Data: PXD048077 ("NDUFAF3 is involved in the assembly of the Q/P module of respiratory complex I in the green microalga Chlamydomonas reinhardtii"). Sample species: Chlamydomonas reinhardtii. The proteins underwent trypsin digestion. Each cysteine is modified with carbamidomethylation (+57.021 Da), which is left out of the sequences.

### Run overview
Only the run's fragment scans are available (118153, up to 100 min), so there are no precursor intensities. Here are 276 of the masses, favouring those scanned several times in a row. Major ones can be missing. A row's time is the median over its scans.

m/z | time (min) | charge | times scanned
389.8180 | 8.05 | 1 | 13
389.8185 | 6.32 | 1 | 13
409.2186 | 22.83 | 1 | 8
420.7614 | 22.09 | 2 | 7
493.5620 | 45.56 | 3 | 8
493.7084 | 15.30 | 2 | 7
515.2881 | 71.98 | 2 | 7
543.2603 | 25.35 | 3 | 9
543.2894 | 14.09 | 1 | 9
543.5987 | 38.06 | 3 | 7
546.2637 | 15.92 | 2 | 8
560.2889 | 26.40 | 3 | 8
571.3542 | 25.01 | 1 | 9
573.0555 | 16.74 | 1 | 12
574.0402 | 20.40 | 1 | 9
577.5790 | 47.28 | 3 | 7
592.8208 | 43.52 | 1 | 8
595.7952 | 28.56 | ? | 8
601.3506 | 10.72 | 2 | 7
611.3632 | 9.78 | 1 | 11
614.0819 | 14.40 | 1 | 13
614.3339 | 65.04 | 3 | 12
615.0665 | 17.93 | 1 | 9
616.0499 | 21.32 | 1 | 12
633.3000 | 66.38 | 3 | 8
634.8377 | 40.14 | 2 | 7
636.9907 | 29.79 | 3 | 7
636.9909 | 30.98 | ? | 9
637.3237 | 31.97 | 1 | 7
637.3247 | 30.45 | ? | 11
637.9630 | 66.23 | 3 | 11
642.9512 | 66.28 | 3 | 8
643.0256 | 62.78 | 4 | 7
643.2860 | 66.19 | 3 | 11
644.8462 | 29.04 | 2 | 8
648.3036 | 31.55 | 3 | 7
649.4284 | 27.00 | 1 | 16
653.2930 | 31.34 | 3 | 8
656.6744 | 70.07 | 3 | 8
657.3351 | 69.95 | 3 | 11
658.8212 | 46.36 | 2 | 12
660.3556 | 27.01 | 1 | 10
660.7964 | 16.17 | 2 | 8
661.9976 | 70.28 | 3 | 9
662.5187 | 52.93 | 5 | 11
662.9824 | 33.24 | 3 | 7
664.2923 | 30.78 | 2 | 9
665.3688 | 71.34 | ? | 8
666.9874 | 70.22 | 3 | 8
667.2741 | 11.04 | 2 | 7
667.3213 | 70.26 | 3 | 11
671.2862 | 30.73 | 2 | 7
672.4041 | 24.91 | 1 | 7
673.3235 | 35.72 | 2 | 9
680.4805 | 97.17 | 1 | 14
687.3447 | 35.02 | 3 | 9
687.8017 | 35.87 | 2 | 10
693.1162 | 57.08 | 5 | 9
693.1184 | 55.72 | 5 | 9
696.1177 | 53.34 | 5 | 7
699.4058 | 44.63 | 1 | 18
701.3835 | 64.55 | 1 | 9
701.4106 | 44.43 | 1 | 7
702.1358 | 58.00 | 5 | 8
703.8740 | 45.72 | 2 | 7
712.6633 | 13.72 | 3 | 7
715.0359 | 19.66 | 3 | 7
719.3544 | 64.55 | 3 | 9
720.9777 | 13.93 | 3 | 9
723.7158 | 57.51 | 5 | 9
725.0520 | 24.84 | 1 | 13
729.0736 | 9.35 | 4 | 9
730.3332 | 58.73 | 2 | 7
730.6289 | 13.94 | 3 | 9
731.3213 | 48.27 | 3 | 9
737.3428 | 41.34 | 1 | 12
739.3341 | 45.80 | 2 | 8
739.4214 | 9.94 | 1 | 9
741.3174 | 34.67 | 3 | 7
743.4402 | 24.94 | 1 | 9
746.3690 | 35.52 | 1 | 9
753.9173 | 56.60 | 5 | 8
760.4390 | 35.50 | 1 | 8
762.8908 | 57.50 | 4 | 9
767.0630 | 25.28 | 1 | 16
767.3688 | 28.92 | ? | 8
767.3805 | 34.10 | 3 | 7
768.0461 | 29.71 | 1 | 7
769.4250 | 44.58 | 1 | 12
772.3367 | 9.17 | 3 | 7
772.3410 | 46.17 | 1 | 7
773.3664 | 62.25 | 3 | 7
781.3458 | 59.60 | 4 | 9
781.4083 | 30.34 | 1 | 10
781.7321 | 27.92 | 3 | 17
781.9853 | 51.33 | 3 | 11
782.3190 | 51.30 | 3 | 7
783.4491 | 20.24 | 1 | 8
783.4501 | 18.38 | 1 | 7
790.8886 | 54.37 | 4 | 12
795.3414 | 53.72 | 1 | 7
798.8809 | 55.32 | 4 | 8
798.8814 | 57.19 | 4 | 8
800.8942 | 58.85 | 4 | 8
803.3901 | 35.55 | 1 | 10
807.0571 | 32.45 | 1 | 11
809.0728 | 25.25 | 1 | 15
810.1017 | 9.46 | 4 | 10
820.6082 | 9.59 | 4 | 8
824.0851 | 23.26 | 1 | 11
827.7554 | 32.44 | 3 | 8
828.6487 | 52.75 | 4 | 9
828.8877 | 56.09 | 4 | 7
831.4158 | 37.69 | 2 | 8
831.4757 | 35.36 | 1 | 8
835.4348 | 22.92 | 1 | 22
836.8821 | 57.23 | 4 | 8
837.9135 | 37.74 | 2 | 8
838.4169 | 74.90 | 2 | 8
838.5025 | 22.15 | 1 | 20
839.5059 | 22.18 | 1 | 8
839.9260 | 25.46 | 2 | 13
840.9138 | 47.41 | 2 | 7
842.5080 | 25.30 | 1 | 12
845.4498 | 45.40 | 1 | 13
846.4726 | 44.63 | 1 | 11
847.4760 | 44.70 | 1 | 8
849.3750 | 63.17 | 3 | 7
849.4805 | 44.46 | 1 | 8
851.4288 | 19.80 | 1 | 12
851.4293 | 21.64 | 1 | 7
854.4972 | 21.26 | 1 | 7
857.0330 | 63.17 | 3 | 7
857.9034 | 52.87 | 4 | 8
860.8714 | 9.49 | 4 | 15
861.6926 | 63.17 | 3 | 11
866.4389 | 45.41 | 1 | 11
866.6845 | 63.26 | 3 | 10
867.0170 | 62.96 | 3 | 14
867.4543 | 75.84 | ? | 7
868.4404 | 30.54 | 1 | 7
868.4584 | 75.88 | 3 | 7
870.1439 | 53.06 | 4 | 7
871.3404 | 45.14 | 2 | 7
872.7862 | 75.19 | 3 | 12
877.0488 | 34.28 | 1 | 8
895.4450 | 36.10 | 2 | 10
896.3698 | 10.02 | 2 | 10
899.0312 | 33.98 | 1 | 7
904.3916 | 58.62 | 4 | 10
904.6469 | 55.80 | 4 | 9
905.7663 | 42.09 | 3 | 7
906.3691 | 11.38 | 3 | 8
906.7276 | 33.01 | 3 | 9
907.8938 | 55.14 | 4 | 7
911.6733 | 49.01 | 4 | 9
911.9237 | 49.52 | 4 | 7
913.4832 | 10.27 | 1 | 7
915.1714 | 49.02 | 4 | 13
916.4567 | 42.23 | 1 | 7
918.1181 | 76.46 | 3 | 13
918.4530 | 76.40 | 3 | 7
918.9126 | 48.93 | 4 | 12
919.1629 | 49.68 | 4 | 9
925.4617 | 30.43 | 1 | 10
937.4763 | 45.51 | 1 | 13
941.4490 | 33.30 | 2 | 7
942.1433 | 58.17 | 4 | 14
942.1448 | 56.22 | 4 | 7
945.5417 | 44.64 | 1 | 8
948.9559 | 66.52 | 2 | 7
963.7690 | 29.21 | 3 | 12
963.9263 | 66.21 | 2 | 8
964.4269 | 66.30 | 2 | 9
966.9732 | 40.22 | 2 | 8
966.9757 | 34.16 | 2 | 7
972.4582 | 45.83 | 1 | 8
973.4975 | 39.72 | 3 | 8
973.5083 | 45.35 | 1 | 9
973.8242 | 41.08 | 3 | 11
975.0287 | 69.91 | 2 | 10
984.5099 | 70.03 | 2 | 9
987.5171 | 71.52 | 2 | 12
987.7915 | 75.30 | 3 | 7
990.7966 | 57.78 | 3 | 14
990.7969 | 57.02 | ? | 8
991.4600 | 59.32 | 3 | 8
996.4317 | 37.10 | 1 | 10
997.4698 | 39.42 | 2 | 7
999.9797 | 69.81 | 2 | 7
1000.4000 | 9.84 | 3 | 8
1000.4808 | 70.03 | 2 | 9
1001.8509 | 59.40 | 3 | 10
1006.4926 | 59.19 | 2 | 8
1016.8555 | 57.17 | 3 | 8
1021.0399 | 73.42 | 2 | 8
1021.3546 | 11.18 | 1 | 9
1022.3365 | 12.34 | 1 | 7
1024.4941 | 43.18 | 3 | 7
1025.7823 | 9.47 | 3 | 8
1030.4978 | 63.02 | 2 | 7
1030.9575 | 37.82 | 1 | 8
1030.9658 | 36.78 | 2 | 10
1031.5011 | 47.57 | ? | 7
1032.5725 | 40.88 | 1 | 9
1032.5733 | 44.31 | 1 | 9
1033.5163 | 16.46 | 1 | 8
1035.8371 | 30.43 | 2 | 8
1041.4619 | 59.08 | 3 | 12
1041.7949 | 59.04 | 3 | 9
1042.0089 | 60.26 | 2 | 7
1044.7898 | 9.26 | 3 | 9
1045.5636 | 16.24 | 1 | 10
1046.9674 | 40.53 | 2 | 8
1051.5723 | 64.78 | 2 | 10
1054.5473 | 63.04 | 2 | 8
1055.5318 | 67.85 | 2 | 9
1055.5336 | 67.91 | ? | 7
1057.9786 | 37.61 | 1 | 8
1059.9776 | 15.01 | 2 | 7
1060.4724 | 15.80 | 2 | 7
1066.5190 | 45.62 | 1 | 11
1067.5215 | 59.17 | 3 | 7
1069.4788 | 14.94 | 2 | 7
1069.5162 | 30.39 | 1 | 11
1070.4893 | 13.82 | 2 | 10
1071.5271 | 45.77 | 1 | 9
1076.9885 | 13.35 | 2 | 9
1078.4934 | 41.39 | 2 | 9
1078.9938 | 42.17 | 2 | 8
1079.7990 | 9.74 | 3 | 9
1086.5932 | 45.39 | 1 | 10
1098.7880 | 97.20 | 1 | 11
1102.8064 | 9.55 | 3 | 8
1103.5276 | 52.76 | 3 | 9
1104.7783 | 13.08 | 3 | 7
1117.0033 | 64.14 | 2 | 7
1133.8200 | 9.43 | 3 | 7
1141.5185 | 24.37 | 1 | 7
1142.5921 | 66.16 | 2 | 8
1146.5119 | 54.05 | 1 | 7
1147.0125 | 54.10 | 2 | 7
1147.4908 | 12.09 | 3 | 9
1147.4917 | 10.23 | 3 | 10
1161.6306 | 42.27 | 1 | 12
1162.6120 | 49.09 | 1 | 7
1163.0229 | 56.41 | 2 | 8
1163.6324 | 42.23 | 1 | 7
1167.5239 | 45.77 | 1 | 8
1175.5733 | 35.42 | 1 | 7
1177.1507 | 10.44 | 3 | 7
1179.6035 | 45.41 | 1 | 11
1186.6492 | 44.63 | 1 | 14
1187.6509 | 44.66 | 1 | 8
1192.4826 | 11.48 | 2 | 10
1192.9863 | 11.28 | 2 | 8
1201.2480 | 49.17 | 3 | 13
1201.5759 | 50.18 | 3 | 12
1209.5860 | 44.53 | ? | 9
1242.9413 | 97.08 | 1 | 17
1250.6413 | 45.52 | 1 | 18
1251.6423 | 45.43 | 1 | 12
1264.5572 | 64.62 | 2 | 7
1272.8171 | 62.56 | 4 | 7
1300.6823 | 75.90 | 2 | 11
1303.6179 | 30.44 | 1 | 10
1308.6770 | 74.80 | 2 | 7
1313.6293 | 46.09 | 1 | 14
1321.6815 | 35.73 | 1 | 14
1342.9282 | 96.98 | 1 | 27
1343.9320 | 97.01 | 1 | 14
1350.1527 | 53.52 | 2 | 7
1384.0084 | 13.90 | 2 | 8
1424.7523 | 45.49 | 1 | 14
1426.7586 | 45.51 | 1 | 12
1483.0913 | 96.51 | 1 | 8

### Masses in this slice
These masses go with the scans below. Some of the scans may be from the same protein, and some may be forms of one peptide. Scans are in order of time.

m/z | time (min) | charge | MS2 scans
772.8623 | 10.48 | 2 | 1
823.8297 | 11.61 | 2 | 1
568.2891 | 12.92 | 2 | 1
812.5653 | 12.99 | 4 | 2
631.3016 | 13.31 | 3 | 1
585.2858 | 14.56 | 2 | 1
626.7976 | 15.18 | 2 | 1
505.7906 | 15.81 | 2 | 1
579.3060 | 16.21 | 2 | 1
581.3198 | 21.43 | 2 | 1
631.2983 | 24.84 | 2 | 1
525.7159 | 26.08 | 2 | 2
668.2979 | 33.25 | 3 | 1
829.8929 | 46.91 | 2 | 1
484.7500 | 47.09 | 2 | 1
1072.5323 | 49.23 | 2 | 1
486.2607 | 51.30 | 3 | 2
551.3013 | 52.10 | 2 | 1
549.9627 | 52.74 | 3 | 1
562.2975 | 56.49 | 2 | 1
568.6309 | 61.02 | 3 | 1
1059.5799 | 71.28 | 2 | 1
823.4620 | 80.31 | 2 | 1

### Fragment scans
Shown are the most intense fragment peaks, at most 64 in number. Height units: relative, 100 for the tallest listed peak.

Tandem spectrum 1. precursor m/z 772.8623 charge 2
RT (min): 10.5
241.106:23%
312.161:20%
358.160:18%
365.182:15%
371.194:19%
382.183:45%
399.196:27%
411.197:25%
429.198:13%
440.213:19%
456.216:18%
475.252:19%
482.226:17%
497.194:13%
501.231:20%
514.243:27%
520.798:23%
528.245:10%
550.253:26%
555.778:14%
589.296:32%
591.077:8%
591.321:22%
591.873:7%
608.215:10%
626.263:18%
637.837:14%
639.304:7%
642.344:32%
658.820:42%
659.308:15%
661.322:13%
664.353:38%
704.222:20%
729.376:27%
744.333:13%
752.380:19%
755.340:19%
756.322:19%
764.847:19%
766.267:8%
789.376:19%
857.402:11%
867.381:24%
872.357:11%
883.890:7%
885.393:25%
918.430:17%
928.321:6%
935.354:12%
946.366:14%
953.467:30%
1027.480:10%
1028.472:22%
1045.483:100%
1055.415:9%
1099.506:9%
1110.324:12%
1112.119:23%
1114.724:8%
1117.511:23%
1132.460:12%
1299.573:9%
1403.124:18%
Proposed peptides: {"EVEAAQQEANDNVK": 0.99}
From: Dynein beta chain, flagellar outer arm (ODA4, Q39565)
Ions assigned: b3 = 358.160 | internal-VEAA = 371.194 | internal-AAQQ = 399.196 | b4 = 429.198 | y4 = 475.252 | b5-H2O = 482.226 | y9-H2O++ = 514.243 | y10-NH3++ = 550.253 | y5 = 589.296 | y12++ = 658.820 | y7 = 789.376 | a8 = 857.402 | b8-H2O = 867.381 | b8 = 885.393 | y9-H2O = 1027.480 | y9-NH3 = 1028.472 | y9 = 1045.483 | y10-NH3 = 1099.506 | y12-NH3 = 1299.573

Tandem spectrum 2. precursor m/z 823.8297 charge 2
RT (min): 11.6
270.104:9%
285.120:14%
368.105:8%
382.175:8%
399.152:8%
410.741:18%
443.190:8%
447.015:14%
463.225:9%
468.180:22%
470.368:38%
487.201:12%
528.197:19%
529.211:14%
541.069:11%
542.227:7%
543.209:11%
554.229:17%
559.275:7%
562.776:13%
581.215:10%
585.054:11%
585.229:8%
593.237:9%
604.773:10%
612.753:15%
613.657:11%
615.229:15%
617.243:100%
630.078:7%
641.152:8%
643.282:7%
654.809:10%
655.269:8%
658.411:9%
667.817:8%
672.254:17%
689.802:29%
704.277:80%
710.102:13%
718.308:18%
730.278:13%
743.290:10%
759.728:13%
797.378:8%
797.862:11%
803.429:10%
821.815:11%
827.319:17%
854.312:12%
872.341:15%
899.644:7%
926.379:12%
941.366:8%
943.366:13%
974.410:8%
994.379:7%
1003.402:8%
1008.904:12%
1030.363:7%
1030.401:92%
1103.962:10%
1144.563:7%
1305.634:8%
Proposed peptides: {"DGGAGGAGEAEASPGDEEA": 0.90}
From: EF-hand domain-containing protein (CHLRE_07g347050v5, A0A2K3DL29)
Ions assigned: b7-H2O = 468.180 | b8 = 543.209 | y6 = 617.243 | b9 = 672.254 | y7 = 704.277 | b10 = 743.290 | b11-H2O = 854.312 | b11 = 872.341 | b12 = 943.366 | b13 = 1030.401

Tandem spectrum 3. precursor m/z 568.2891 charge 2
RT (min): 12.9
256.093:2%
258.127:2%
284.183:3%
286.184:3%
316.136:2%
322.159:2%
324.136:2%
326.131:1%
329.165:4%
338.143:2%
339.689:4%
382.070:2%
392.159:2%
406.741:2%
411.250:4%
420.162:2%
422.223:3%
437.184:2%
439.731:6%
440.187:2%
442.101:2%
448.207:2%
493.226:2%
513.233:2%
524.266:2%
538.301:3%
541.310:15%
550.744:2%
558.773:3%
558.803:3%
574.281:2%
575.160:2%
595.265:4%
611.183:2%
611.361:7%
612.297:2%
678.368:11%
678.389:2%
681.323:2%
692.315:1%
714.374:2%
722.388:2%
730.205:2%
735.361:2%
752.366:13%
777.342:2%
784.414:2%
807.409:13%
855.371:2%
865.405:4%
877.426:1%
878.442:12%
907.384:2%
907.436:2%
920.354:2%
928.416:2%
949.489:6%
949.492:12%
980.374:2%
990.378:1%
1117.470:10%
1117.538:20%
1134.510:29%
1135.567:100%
Proposed peptides: {"WAAEHPTAPR": 0.99}
From: Cytochrome c oxidase subunit (COX90, Q8LK22)
Ions assigned: b2 = 258.127 | b3 = 329.165 | y6++ = 339.689 | y8++ = 439.731 | b4-H2O = 440.187 | y5 = 541.310 | b5 = 595.265 | y6 = 678.368 | b6 = 692.315 | y7 = 807.409 | y8 = 878.442 | y9 = 949.489 | p = 1135.567

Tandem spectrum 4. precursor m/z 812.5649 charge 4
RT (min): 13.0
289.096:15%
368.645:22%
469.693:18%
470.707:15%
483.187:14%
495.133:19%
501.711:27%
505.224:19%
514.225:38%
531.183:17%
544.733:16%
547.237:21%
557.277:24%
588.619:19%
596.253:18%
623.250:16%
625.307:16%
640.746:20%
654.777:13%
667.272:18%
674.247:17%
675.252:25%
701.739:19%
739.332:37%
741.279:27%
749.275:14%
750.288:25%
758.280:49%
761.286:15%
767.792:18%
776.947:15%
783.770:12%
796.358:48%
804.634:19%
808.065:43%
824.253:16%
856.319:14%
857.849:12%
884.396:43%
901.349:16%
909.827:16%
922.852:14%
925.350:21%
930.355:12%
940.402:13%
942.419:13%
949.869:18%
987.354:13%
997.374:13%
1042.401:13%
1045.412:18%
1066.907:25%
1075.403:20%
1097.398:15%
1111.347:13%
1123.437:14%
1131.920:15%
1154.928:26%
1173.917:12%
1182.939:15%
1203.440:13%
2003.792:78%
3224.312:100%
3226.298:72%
Proposed peptides: {"GGSGGSHGGGSGFGGESGGSYGGGEEASGSGGGYGGGSGK with an aluminium ion in place of three protons (+23.958 Da) (unlocalised)": 0.40}
Ions assigned: y12++ = 470.707 | b13++ = 501.711 | y13-H2O++ = 505.224 | y13++ = 514.225 | b16++ = 623.250 | y9 = 739.332 | y19-NH3++ = 767.792 | y10 = 796.358 | p-H2O++++ = 808.065 | y21++ = 901.349 | b24-H2O++ = 925.350 | y12 = 940.402 | y23-NH3++ = 949.869 | b26++ = 1075.403 | y27++ = 1123.437 | b29-H2O++ = 1173.917 | b29++ = 1182.939

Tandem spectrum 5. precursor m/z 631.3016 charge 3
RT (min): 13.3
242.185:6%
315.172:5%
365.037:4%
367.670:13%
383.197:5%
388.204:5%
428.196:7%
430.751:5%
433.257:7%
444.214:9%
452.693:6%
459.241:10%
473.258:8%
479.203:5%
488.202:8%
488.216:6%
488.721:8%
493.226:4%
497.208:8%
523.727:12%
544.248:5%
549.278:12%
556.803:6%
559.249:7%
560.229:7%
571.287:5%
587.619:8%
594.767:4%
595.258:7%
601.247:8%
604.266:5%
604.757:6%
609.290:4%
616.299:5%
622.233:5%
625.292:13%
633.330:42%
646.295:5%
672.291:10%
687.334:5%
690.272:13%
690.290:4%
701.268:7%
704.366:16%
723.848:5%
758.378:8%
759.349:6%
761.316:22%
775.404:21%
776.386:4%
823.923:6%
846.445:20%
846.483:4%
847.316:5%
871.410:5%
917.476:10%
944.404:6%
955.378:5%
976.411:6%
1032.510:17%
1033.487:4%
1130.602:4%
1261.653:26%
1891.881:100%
Proposed peptides: {"MDKAEDAVDAAAASNEKR": 0.99}
From: Fungal lipase-type domain-containing protein (CHLRE_09g390615v5, A0A2K3DE56)
Ions assigned: y7++ = 388.204 | b4-H2O = 428.196 | y9++ = 459.241 | b9-H2O++ = 479.203 | b9++ = 488.202 | b10++ = 523.727 | y16+++ = 549.278 | b11++ = 559.249 | y17+++ = 587.619 | b12++ = 594.767 | y5-NH3 = 616.299 | p-H2O+++ = 625.292 | y5 = 633.330 | y6-NH3 = 687.334 | b6 = 690.272 | y6 = 704.366 | y14++ = 723.848 | y7-NH3 = 758.378 | y15++ = 759.349 | b7 = 761.316 | y7 = 775.404 | y8 = 846.445 | y9 = 917.476 | y10 = 1032.510 | p = 1891.881

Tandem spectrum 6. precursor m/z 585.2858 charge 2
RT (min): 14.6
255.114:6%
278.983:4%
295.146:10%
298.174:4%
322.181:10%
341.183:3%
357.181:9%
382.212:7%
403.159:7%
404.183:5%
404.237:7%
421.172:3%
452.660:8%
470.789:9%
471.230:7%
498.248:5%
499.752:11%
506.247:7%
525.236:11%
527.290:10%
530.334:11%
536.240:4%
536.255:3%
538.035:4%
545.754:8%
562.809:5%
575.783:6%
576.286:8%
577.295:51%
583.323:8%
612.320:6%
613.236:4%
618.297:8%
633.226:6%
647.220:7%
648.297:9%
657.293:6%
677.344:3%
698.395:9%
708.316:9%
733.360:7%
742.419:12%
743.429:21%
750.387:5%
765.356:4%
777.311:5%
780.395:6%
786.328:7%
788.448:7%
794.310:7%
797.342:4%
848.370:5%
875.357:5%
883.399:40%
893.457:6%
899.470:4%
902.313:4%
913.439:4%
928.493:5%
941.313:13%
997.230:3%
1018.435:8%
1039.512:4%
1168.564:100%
Proposed peptides: {"GTKPEGYDFR": 0.90}
From: Fungal lipase-type domain-containing protein (CHLRE_09g390615v5, A0A2K3DE56)
Ions assigned: y2 = 322.181 | y8++ = 506.247 | p-H2O++ = 576.286 | y5 = 657.293 | b7 = 733.360 | y6 = 786.328 | b8 = 848.370 | y7 = 883.399

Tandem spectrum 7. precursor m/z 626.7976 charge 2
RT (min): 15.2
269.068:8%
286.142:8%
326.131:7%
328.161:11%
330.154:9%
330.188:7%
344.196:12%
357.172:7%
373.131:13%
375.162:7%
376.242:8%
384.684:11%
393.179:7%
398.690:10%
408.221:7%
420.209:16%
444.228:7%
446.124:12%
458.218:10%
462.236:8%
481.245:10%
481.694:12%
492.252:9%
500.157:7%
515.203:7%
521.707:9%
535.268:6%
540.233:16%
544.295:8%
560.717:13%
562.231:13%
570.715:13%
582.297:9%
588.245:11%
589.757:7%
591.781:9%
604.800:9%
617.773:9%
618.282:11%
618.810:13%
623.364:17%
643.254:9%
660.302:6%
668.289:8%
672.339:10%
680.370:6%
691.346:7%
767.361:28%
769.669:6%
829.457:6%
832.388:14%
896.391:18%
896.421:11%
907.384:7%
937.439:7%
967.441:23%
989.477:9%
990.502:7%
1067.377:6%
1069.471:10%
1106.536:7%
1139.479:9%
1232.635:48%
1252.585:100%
Proposed peptides: {"IGDAEVQYDSR": 0.99}
From: Dynein beta chain, flagellar outer arm (ODA4, Q39565)
Ions assigned: b3 = 286.142 | y5-NH3++ = 326.131 | b4 = 357.172 | y4 = 540.233 | p-H2O++ = 617.773 | p-NH3++ = 618.282 | y5 = 668.289 | y6 = 767.361 | y7 = 896.421 | y8 = 967.441 | y10 = 1139.479

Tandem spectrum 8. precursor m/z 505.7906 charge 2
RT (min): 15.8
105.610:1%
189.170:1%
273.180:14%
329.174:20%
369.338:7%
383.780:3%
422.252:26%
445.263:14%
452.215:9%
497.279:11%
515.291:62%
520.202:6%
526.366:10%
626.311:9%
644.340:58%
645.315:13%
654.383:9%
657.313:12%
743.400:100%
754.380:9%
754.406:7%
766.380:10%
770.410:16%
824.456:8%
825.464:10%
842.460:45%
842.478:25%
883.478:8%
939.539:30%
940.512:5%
Proposed peptides: {"APVVEAATPR": 0.99}
From: Abnormal spindle-like microcephaly-associated protein ASH domain-containing protein (CHLRE_07g354551v5, A0A2K3DLJ2)
Ions assigned: p-NH3++ = 497.279 | y5 = 515.291 | y6 = 644.340 | y7 = 743.400 | y8-H2O = 824.456 | y8-NH3 = 825.464 | y8 = 842.478 | y9 = 939.539

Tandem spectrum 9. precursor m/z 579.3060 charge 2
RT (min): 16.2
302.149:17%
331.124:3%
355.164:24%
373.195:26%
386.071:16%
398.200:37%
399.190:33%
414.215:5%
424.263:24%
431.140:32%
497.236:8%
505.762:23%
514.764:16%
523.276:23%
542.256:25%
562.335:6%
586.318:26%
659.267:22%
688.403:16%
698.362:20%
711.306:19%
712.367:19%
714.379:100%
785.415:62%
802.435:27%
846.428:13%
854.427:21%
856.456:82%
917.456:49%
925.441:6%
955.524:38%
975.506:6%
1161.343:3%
Proposed peptides: {"AMVAAGAAAAEPK": 0.90}
From: Thioredoxin domain-containing protein (CHLRE_17g732850v5, A0A2K3CR47)
Ions assigned: b3 = 302.149 | b4 = 373.195 | y6 = 586.318 | y8 = 714.379 | y9 = 785.415 | y10 = 856.456 | y11 = 955.524

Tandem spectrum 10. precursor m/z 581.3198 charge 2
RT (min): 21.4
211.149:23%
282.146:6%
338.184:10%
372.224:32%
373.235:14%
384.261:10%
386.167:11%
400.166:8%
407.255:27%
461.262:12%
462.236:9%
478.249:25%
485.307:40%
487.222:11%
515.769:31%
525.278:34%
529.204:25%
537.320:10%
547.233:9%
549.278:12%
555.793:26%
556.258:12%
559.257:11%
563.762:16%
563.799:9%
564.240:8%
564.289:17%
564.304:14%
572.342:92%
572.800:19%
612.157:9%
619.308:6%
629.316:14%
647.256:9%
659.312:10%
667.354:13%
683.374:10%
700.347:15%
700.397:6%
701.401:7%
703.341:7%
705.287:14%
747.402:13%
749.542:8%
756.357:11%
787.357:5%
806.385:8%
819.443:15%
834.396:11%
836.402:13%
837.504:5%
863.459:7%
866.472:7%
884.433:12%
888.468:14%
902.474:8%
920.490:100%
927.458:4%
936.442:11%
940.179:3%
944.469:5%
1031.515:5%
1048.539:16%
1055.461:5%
Proposed peptides: {"IQGYQSLPGAK": 0.99}
From: Mitochondrial carrier protein (CHLRE_02g094250v5, A0A2K3E1H9)
Ions assigned: b3-NH3 = 282.146 | y4 = 372.224 | b4 = 462.236 | y5 = 485.307 | y10-H2O++ = 515.769 | y6 = 572.342 | p-NH3++ = 572.800 | b6-H2O = 659.312 | y7-NH3 = 683.374 | y7 = 700.397 | y8 = 863.459 | y9-H2O = 902.474 | y9 = 920.490 | b9-NH3 = 927.458 | b9 = 944.469 | y10-NH3 = 1031.515 | y10 = 1048.539

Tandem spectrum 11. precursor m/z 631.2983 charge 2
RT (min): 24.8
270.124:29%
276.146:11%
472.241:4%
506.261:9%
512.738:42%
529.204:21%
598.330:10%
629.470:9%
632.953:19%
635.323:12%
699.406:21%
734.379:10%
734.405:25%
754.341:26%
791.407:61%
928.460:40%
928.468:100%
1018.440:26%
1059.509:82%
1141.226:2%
Proposed peptides: {"AMMHGVETMVR": 0.99}
From: EF-hand domain-containing protein (CHLRE_07g347050v5, A0A2K3DL29)
Ions assigned: y5 = 635.323 | y6 = 734.379 | y7 = 791.407 | y8 = 928.468 | y9 = 1059.509

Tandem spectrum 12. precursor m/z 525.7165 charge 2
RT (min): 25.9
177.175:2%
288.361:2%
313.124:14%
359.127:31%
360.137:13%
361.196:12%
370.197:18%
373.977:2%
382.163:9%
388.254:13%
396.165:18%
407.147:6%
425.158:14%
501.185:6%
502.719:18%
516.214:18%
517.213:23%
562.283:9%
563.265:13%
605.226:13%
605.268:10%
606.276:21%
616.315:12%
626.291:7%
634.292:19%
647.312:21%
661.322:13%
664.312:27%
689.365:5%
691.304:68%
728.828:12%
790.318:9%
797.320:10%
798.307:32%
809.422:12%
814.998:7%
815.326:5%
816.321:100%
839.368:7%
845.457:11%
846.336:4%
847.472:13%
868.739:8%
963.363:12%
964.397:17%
Proposed peptides: unassigned

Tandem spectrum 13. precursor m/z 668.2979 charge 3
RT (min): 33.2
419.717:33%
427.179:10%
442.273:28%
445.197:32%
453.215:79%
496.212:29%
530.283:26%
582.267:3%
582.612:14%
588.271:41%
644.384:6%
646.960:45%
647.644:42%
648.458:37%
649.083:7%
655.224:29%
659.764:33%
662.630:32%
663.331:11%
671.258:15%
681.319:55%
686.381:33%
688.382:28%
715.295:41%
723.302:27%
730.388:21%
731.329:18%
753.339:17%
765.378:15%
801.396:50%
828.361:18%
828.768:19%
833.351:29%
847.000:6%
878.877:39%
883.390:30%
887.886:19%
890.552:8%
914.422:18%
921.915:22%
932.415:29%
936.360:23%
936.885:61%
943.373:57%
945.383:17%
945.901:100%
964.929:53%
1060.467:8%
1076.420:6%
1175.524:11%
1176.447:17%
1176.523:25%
Proposed peptides: {"LDSELKN[Deamidated]MQDM[Oxidation]VEDYR": 0.95}
Ions assigned: b4-H2O = 427.179 | b4 = 445.197 | y3 = 453.215 | b10++ = 588.271 | p-CH4SO+++ = 646.960 | p-NH3+++ = 662.630 | y5 = 681.319 | b6 = 686.381 | y11++ = 723.302 | b7 = 801.396 | y6 = 828.361 | b14++ = 833.351 | y14-H2O++ = 878.877 | y14++ = 887.886 | b8-H2O = 914.422 | y15-NH3++ = 936.885 | y7 = 943.373 | y15++ = 945.383 | b10 = 1175.524

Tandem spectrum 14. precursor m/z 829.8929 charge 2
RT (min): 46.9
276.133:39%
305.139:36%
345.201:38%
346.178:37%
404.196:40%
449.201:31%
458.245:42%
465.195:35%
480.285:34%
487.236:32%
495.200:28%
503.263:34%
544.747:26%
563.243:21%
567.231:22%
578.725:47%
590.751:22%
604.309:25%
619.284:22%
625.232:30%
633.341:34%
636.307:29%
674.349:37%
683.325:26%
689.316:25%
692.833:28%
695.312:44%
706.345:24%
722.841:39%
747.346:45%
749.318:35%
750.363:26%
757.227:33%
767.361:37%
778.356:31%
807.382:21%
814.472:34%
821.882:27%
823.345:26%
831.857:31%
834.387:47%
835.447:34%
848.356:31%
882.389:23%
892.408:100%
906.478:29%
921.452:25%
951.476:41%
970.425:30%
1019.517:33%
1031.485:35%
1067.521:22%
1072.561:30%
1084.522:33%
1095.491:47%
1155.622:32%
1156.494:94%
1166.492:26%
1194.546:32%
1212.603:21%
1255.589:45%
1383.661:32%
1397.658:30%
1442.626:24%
Proposed peptides: {"FQQVTYDVMDVDAK": 0.90}
From: Dynein beta chain, flagellar outer arm (ODA4, Q39565)
Ions assigned: b2 = 276.133 | b3 = 404.196 | b4 = 503.263 | b5 = 604.309 | y11-H2O++ = 619.284 | y12-H2O++ = 683.325 | y13-H2O++ = 747.346 | b6 = 767.361 | b7 = 882.389 | y8 = 892.408 | b9-NH3 = 1095.491 | y11 = 1255.589 | y12 = 1383.661

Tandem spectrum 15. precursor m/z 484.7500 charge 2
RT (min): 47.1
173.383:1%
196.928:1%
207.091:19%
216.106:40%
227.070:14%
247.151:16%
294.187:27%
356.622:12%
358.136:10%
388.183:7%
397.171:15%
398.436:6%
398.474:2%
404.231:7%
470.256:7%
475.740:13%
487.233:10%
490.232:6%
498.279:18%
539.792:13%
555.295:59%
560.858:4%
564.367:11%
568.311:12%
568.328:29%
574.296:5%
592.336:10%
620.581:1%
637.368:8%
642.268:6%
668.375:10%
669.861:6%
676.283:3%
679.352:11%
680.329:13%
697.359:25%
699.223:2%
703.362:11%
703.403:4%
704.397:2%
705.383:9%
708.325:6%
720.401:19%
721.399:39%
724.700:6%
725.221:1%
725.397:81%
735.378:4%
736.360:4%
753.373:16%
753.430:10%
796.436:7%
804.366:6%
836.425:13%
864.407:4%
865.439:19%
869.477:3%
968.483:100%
Proposed peptides: {"NEGLGGFFK": 0.99}
From: Mitochondrial carrier protein (CHLRE_02g094250v5, A0A2K3E1H9)
Ions assigned: b2-NH3 = 227.070 | y2 = 294.187 | b4-NH3 = 397.171 | p-H2O++ = 475.740 | y4 = 498.279 | y5 = 555.295 | y6 = 668.375 | y7 = 725.397 | b8-H2O = 804.366 | y8-H2O = 836.425 | p = 968.483

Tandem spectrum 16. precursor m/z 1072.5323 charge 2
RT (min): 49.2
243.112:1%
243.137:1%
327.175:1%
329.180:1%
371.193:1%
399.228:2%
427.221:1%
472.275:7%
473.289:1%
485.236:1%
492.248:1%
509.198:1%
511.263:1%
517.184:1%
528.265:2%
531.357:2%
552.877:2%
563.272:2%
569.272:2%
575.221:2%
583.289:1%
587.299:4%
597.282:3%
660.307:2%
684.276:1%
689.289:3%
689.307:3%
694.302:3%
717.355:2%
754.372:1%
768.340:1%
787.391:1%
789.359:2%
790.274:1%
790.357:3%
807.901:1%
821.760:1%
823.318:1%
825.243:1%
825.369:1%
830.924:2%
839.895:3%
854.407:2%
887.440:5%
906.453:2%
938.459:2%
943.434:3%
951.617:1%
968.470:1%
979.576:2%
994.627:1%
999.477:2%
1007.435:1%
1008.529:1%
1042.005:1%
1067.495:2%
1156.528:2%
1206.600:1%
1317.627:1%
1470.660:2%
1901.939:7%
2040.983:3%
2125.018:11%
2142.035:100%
Proposed peptides: {"IEQNPEGGLTAQDMEIAVTK": 0.90}
From: Uncharacterized protein (CHLRE_09g390604v5, A0A2K3DDJ6)
Ions assigned: b2 = 243.137 | b3 = 371.193 | b4 = 485.236 | y5 = 531.357 | b6-NH3 = 694.302 | y14++ = 717.355 | b7 = 768.340 | b8 = 825.369 | y17++ = 887.440 | y8 = 906.453 | b9 = 938.459 | y11 = 1206.600 | y18 = 1901.939

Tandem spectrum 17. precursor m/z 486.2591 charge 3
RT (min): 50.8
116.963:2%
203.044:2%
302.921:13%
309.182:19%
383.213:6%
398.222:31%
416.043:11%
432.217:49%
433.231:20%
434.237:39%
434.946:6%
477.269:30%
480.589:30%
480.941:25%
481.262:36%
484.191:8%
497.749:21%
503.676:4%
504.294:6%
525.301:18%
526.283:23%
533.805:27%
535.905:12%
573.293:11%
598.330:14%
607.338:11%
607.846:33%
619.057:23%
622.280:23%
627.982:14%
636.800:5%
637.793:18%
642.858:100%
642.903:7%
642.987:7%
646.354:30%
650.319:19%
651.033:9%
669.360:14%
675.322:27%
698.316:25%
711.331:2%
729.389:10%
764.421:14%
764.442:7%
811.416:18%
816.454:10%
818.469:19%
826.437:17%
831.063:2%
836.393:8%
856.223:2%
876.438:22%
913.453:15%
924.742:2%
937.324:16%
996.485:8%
Proposed peptides: {"DGAFIHGLTLEGAR": 0.99}
From: Dynein beta chain, flagellar outer arm (ODA4, Q39565)
Ions assigned: internal-FIH = 398.222 | y4 = 432.217 | y9++ = 477.269 | p-NH3+++ = 480.589 | y10-NH3++ = 525.301 | y10++ = 533.805 | y11-H2O++ = 598.330 | y11++ = 607.338 | y12++ = 642.858 | y6 = 646.354 | b7 = 698.316 | b8 = 811.416 | y8 = 816.454

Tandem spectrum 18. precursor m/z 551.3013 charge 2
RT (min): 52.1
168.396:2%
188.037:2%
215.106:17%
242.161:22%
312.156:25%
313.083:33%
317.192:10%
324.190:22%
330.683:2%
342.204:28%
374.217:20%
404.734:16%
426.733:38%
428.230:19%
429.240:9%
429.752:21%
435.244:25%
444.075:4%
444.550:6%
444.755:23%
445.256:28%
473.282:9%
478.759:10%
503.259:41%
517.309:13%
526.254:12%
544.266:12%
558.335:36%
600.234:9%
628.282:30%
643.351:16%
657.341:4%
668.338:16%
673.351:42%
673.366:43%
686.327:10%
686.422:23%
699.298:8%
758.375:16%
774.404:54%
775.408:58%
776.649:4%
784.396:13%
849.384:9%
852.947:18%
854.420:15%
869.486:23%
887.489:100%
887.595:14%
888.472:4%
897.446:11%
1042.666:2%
Proposed peptides: {"DVLTDLAGAAR": 0.99}
From: Fungal lipase-type domain-containing protein (CHLRE_09g390615v5, A0A2K3DE56)
Ions assigned: b2 = 215.106 | y3 = 317.192 | y4 = 374.217 | y5-NH3 = 428.230 | b4 = 429.240 | y9-H2O++ = 435.244 | y5 = 445.256 | b5-H2O = 526.254 | b5 = 544.266 | y6 = 558.335 | b6 = 657.341 | y7 = 673.366 | y8 = 774.404 | y9-H2O = 869.486 | y9 = 887.489

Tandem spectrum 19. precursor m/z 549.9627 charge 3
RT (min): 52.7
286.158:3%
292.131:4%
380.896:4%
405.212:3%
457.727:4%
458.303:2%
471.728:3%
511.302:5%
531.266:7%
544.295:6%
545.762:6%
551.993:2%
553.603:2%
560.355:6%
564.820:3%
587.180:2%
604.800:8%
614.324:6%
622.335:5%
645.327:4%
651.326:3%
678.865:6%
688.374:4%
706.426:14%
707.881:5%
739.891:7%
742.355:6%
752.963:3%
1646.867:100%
Proposed peptides: {"SGFLDRHEFTAVLR": 0.90}
From: EF-hand domain-containing protein (CHLRE_07g347050v5, A0A2K3DL29)
Ions assigned: b3 = 292.131 | b4 = 405.212 | y4 = 458.303 | b8++ = 471.728 | y9++ = 564.820 | y10++ = 622.335 | y11++ = 678.865 | y6 = 706.426

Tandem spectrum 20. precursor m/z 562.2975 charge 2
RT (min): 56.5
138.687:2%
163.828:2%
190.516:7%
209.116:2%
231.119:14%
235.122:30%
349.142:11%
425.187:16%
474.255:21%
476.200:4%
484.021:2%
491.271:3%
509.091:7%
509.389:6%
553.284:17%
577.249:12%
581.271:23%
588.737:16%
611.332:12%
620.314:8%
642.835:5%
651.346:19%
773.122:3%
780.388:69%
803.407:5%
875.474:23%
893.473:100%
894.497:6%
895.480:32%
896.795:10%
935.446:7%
Proposed peptides: {"MVLESELFR": 0.90}
From: Dynein beta chain, flagellar outer arm (ODA4, Q39565)
Ions assigned: b2 = 231.119 | p-H2O++ = 553.284 | y5 = 651.346 | y6 = 780.388 | y7-H2O = 875.474 | y7 = 893.473

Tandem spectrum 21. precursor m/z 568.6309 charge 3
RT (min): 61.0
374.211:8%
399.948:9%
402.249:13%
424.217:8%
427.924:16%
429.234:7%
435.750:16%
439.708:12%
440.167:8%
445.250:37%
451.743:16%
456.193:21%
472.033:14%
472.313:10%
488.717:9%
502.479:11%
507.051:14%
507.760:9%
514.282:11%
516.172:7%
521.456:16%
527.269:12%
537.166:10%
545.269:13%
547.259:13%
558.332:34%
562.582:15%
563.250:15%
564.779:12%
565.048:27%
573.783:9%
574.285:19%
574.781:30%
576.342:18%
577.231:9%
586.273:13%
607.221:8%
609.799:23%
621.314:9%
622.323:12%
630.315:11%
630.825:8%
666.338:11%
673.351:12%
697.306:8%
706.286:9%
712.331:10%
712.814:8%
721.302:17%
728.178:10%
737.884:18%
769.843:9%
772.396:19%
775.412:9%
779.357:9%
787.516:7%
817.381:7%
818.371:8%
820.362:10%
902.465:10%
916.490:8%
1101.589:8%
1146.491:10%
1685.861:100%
Against scan 18, this peptide measures about 602.28 Da heavier. Recurring here: scan 18's y4, y5, y6 and y7. Shifted by that mass: scan 18's b2 to 817.381 (b8 here).
Proposed peptides: {"GTANMKDVLTDLAGAAR": 0.90}
From: Fungal lipase-type domain-containing protein (CHLRE_09g390615v5, A0A2K3DE56)
Ions assigned: y4 = 374.211 | internal-DVLT = 429.234 | y5 = 445.250 | y6 = 558.332 | b12-H2O++ = 621.314 | b12++ = 630.315 | y7 = 673.351 | y14++ = 737.884 | b8 = 817.381 | y11 = 1101.589

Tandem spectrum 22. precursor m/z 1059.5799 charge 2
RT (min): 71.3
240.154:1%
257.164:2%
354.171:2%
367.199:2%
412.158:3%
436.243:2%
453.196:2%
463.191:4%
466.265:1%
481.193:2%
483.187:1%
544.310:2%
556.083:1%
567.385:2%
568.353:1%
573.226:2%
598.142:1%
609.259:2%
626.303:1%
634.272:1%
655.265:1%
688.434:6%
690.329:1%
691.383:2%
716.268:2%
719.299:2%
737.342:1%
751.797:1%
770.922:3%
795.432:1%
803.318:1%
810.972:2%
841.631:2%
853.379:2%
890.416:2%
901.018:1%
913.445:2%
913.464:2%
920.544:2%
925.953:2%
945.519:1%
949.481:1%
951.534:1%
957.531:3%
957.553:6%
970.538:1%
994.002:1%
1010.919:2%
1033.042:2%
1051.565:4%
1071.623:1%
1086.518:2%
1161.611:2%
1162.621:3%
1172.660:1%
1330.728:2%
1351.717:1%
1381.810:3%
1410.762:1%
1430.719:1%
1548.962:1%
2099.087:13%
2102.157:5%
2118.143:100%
Proposed peptides: {"[Acetyl]-SSTYQKPITIPGDFPAILK": 0.90}
From: EF-hand domain-containing protein (CHLRE_07g347050v5, A0A2K3DL29)
Ions assigned: a4 = 453.196 | b4-H2O = 463.191 | b4 = 481.193 | b5 = 609.259 | y6 = 688.434 | b6 = 737.342 | y15-NH3++ = 810.972 | y16++ = 901.018 | y17++ = 951.534 | y9 = 957.531 | b10 = 1161.611 | b10 iso1 = 1162.621 | y13 = 1381.810 | b13 = 1430.719 | p = 2118.143

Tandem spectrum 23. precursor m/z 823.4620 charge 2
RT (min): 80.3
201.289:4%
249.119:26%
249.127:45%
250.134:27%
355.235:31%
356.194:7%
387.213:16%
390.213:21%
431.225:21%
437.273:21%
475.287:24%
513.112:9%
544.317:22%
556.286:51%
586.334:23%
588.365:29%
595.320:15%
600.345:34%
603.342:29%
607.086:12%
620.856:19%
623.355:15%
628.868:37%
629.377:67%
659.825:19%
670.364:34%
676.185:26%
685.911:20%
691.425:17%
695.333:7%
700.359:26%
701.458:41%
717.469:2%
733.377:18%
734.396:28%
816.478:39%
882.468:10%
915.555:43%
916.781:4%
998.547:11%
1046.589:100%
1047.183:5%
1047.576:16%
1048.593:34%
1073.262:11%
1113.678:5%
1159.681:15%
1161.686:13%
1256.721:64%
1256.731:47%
Proposed peptides: {"EFLPIMVDILQSIK": 0.99}
From: EF-hand domain-containing protein (CHLRE_07g347050v5, A0A2K3DL29)
Ions assigned: a2 = 249.127 | internal-ILQ = 355.235 | y4 = 475.287 | y5 = 588.365 | b5 = 600.345 | y11++ = 628.868 | y6 = 701.458 | y7 = 816.478 | y8 = 915.555 | y9 = 1046.589 | y10 = 1159.681 | y11 = 1256.731

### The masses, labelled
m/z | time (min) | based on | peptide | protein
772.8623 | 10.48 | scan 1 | EVEAAQQEANDNVK | ODA4
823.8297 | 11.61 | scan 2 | DGGAGGAGEAEASPGDEEA | EF-hand domain-containing protein (A0A2K3DL29)
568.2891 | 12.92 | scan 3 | WAAEHPTAPR | COX90
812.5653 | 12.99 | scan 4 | GGSGGSHGGGSGFGGESGGSYGGGEEASGSGGGYGGGSGK + an aluminium ion in place of three protons (+23.958 Da) (site open) (only a guess) | -
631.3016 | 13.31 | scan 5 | MDKAEDAVDAAAASNEKR | Fungal lipase-type domain-containing protein (A0A2K3DE56)
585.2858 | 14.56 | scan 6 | GTKPEGYDFR | Fungal lipase-type domain-containing protein (A0A2K3DE56)
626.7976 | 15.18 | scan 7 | IGDAEVQYDSR | ODA4
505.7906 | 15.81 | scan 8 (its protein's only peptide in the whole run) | APVVEAATPR | Abnormal spindle-like microcephaly-associated protein ASH domain-containing protein (A0A2K3DLJ2) (rests on one peptide)
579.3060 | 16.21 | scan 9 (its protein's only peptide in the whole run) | AMVAAGAAAAEPK | Thioredoxin domain-containing protein (A0A2K3CR47) (rests on one peptide)
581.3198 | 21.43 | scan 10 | IQGYQSLPGAK | Mitochondrial carrier protein (A0A2K3E1H9)
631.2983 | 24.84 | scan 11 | AMMHGVETMVR | EF-hand domain-containing protein (A0A2K3DL29)
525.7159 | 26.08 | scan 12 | unlabelled | -
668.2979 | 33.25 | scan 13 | LDSELKN[Deamidated]MQDM[Oxidation]VEDYR | -
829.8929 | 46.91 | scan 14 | FQQVTYDVMDVDAK | ODA4
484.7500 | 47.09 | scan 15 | NEGLGGFFK | Mitochondrial carrier protein (A0A2K3E1H9)
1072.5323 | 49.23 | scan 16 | IEQNPEGGLTAQDMEIAVTK | Uncharacterized protein (A0A2K3DDJ6)
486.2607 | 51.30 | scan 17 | DGAFIHGLTLEGAR | ODA4
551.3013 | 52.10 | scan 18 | DVLTDLAGAAR | Fungal lipase-type domain-containing protein (A0A2K3DE56)
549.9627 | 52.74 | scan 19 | SGFLDRHEFTAVLR | EF-hand domain-containing protein (A0A2K3DL29)
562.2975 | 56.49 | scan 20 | MVLESELFR | ODA4
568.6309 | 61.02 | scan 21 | GTANMKDVLTDLAGAAR | Fungal lipase-type domain-containing protein (A0A2K3DE56)
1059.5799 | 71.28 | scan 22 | [Acetyl]-SSTYQKPITIPGDFPAILK | EF-hand domain-containing protein (A0A2K3DL29)
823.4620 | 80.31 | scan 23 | EFLPIMVDILQSIK | EF-hand domain-containing protein (A0A2K3DL29)

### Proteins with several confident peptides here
- Scans 1, 7, 14, 17 and 20: 5 peptides of Dynein beta chain, flagellar outer arm (ODA4, Q39565). These scans cover residues 283-296, 475-488, 610-618, 3593-3603 and 4475-4488 of its 4568 residues.
- Scans 2, 11, 19, 22 and 23: 5 peptides of EF-hand domain-containing protein (CHLRE_07g347050v5, A0A2K3DL29). These scans cover residues 2-20, 109-122, 152-165, 172-182 and 482-500 of its 500 residues.
- Scans 5, 6, 18 and 21: 4 peptides of Fungal lipase-type domain-containing protein (CHLRE_09g390615v5, A0A2K3DE56). These scans cover residues 200-216, 368-377 and 402-419 of its 483 residues.
- Scans 10 and 15: 2 peptides of Mitochondrial carrier protein (CHLRE_02g094250v5, A0A2K3E1H9). These scans cover residues 162-172 and 357-365 of its 429 residues.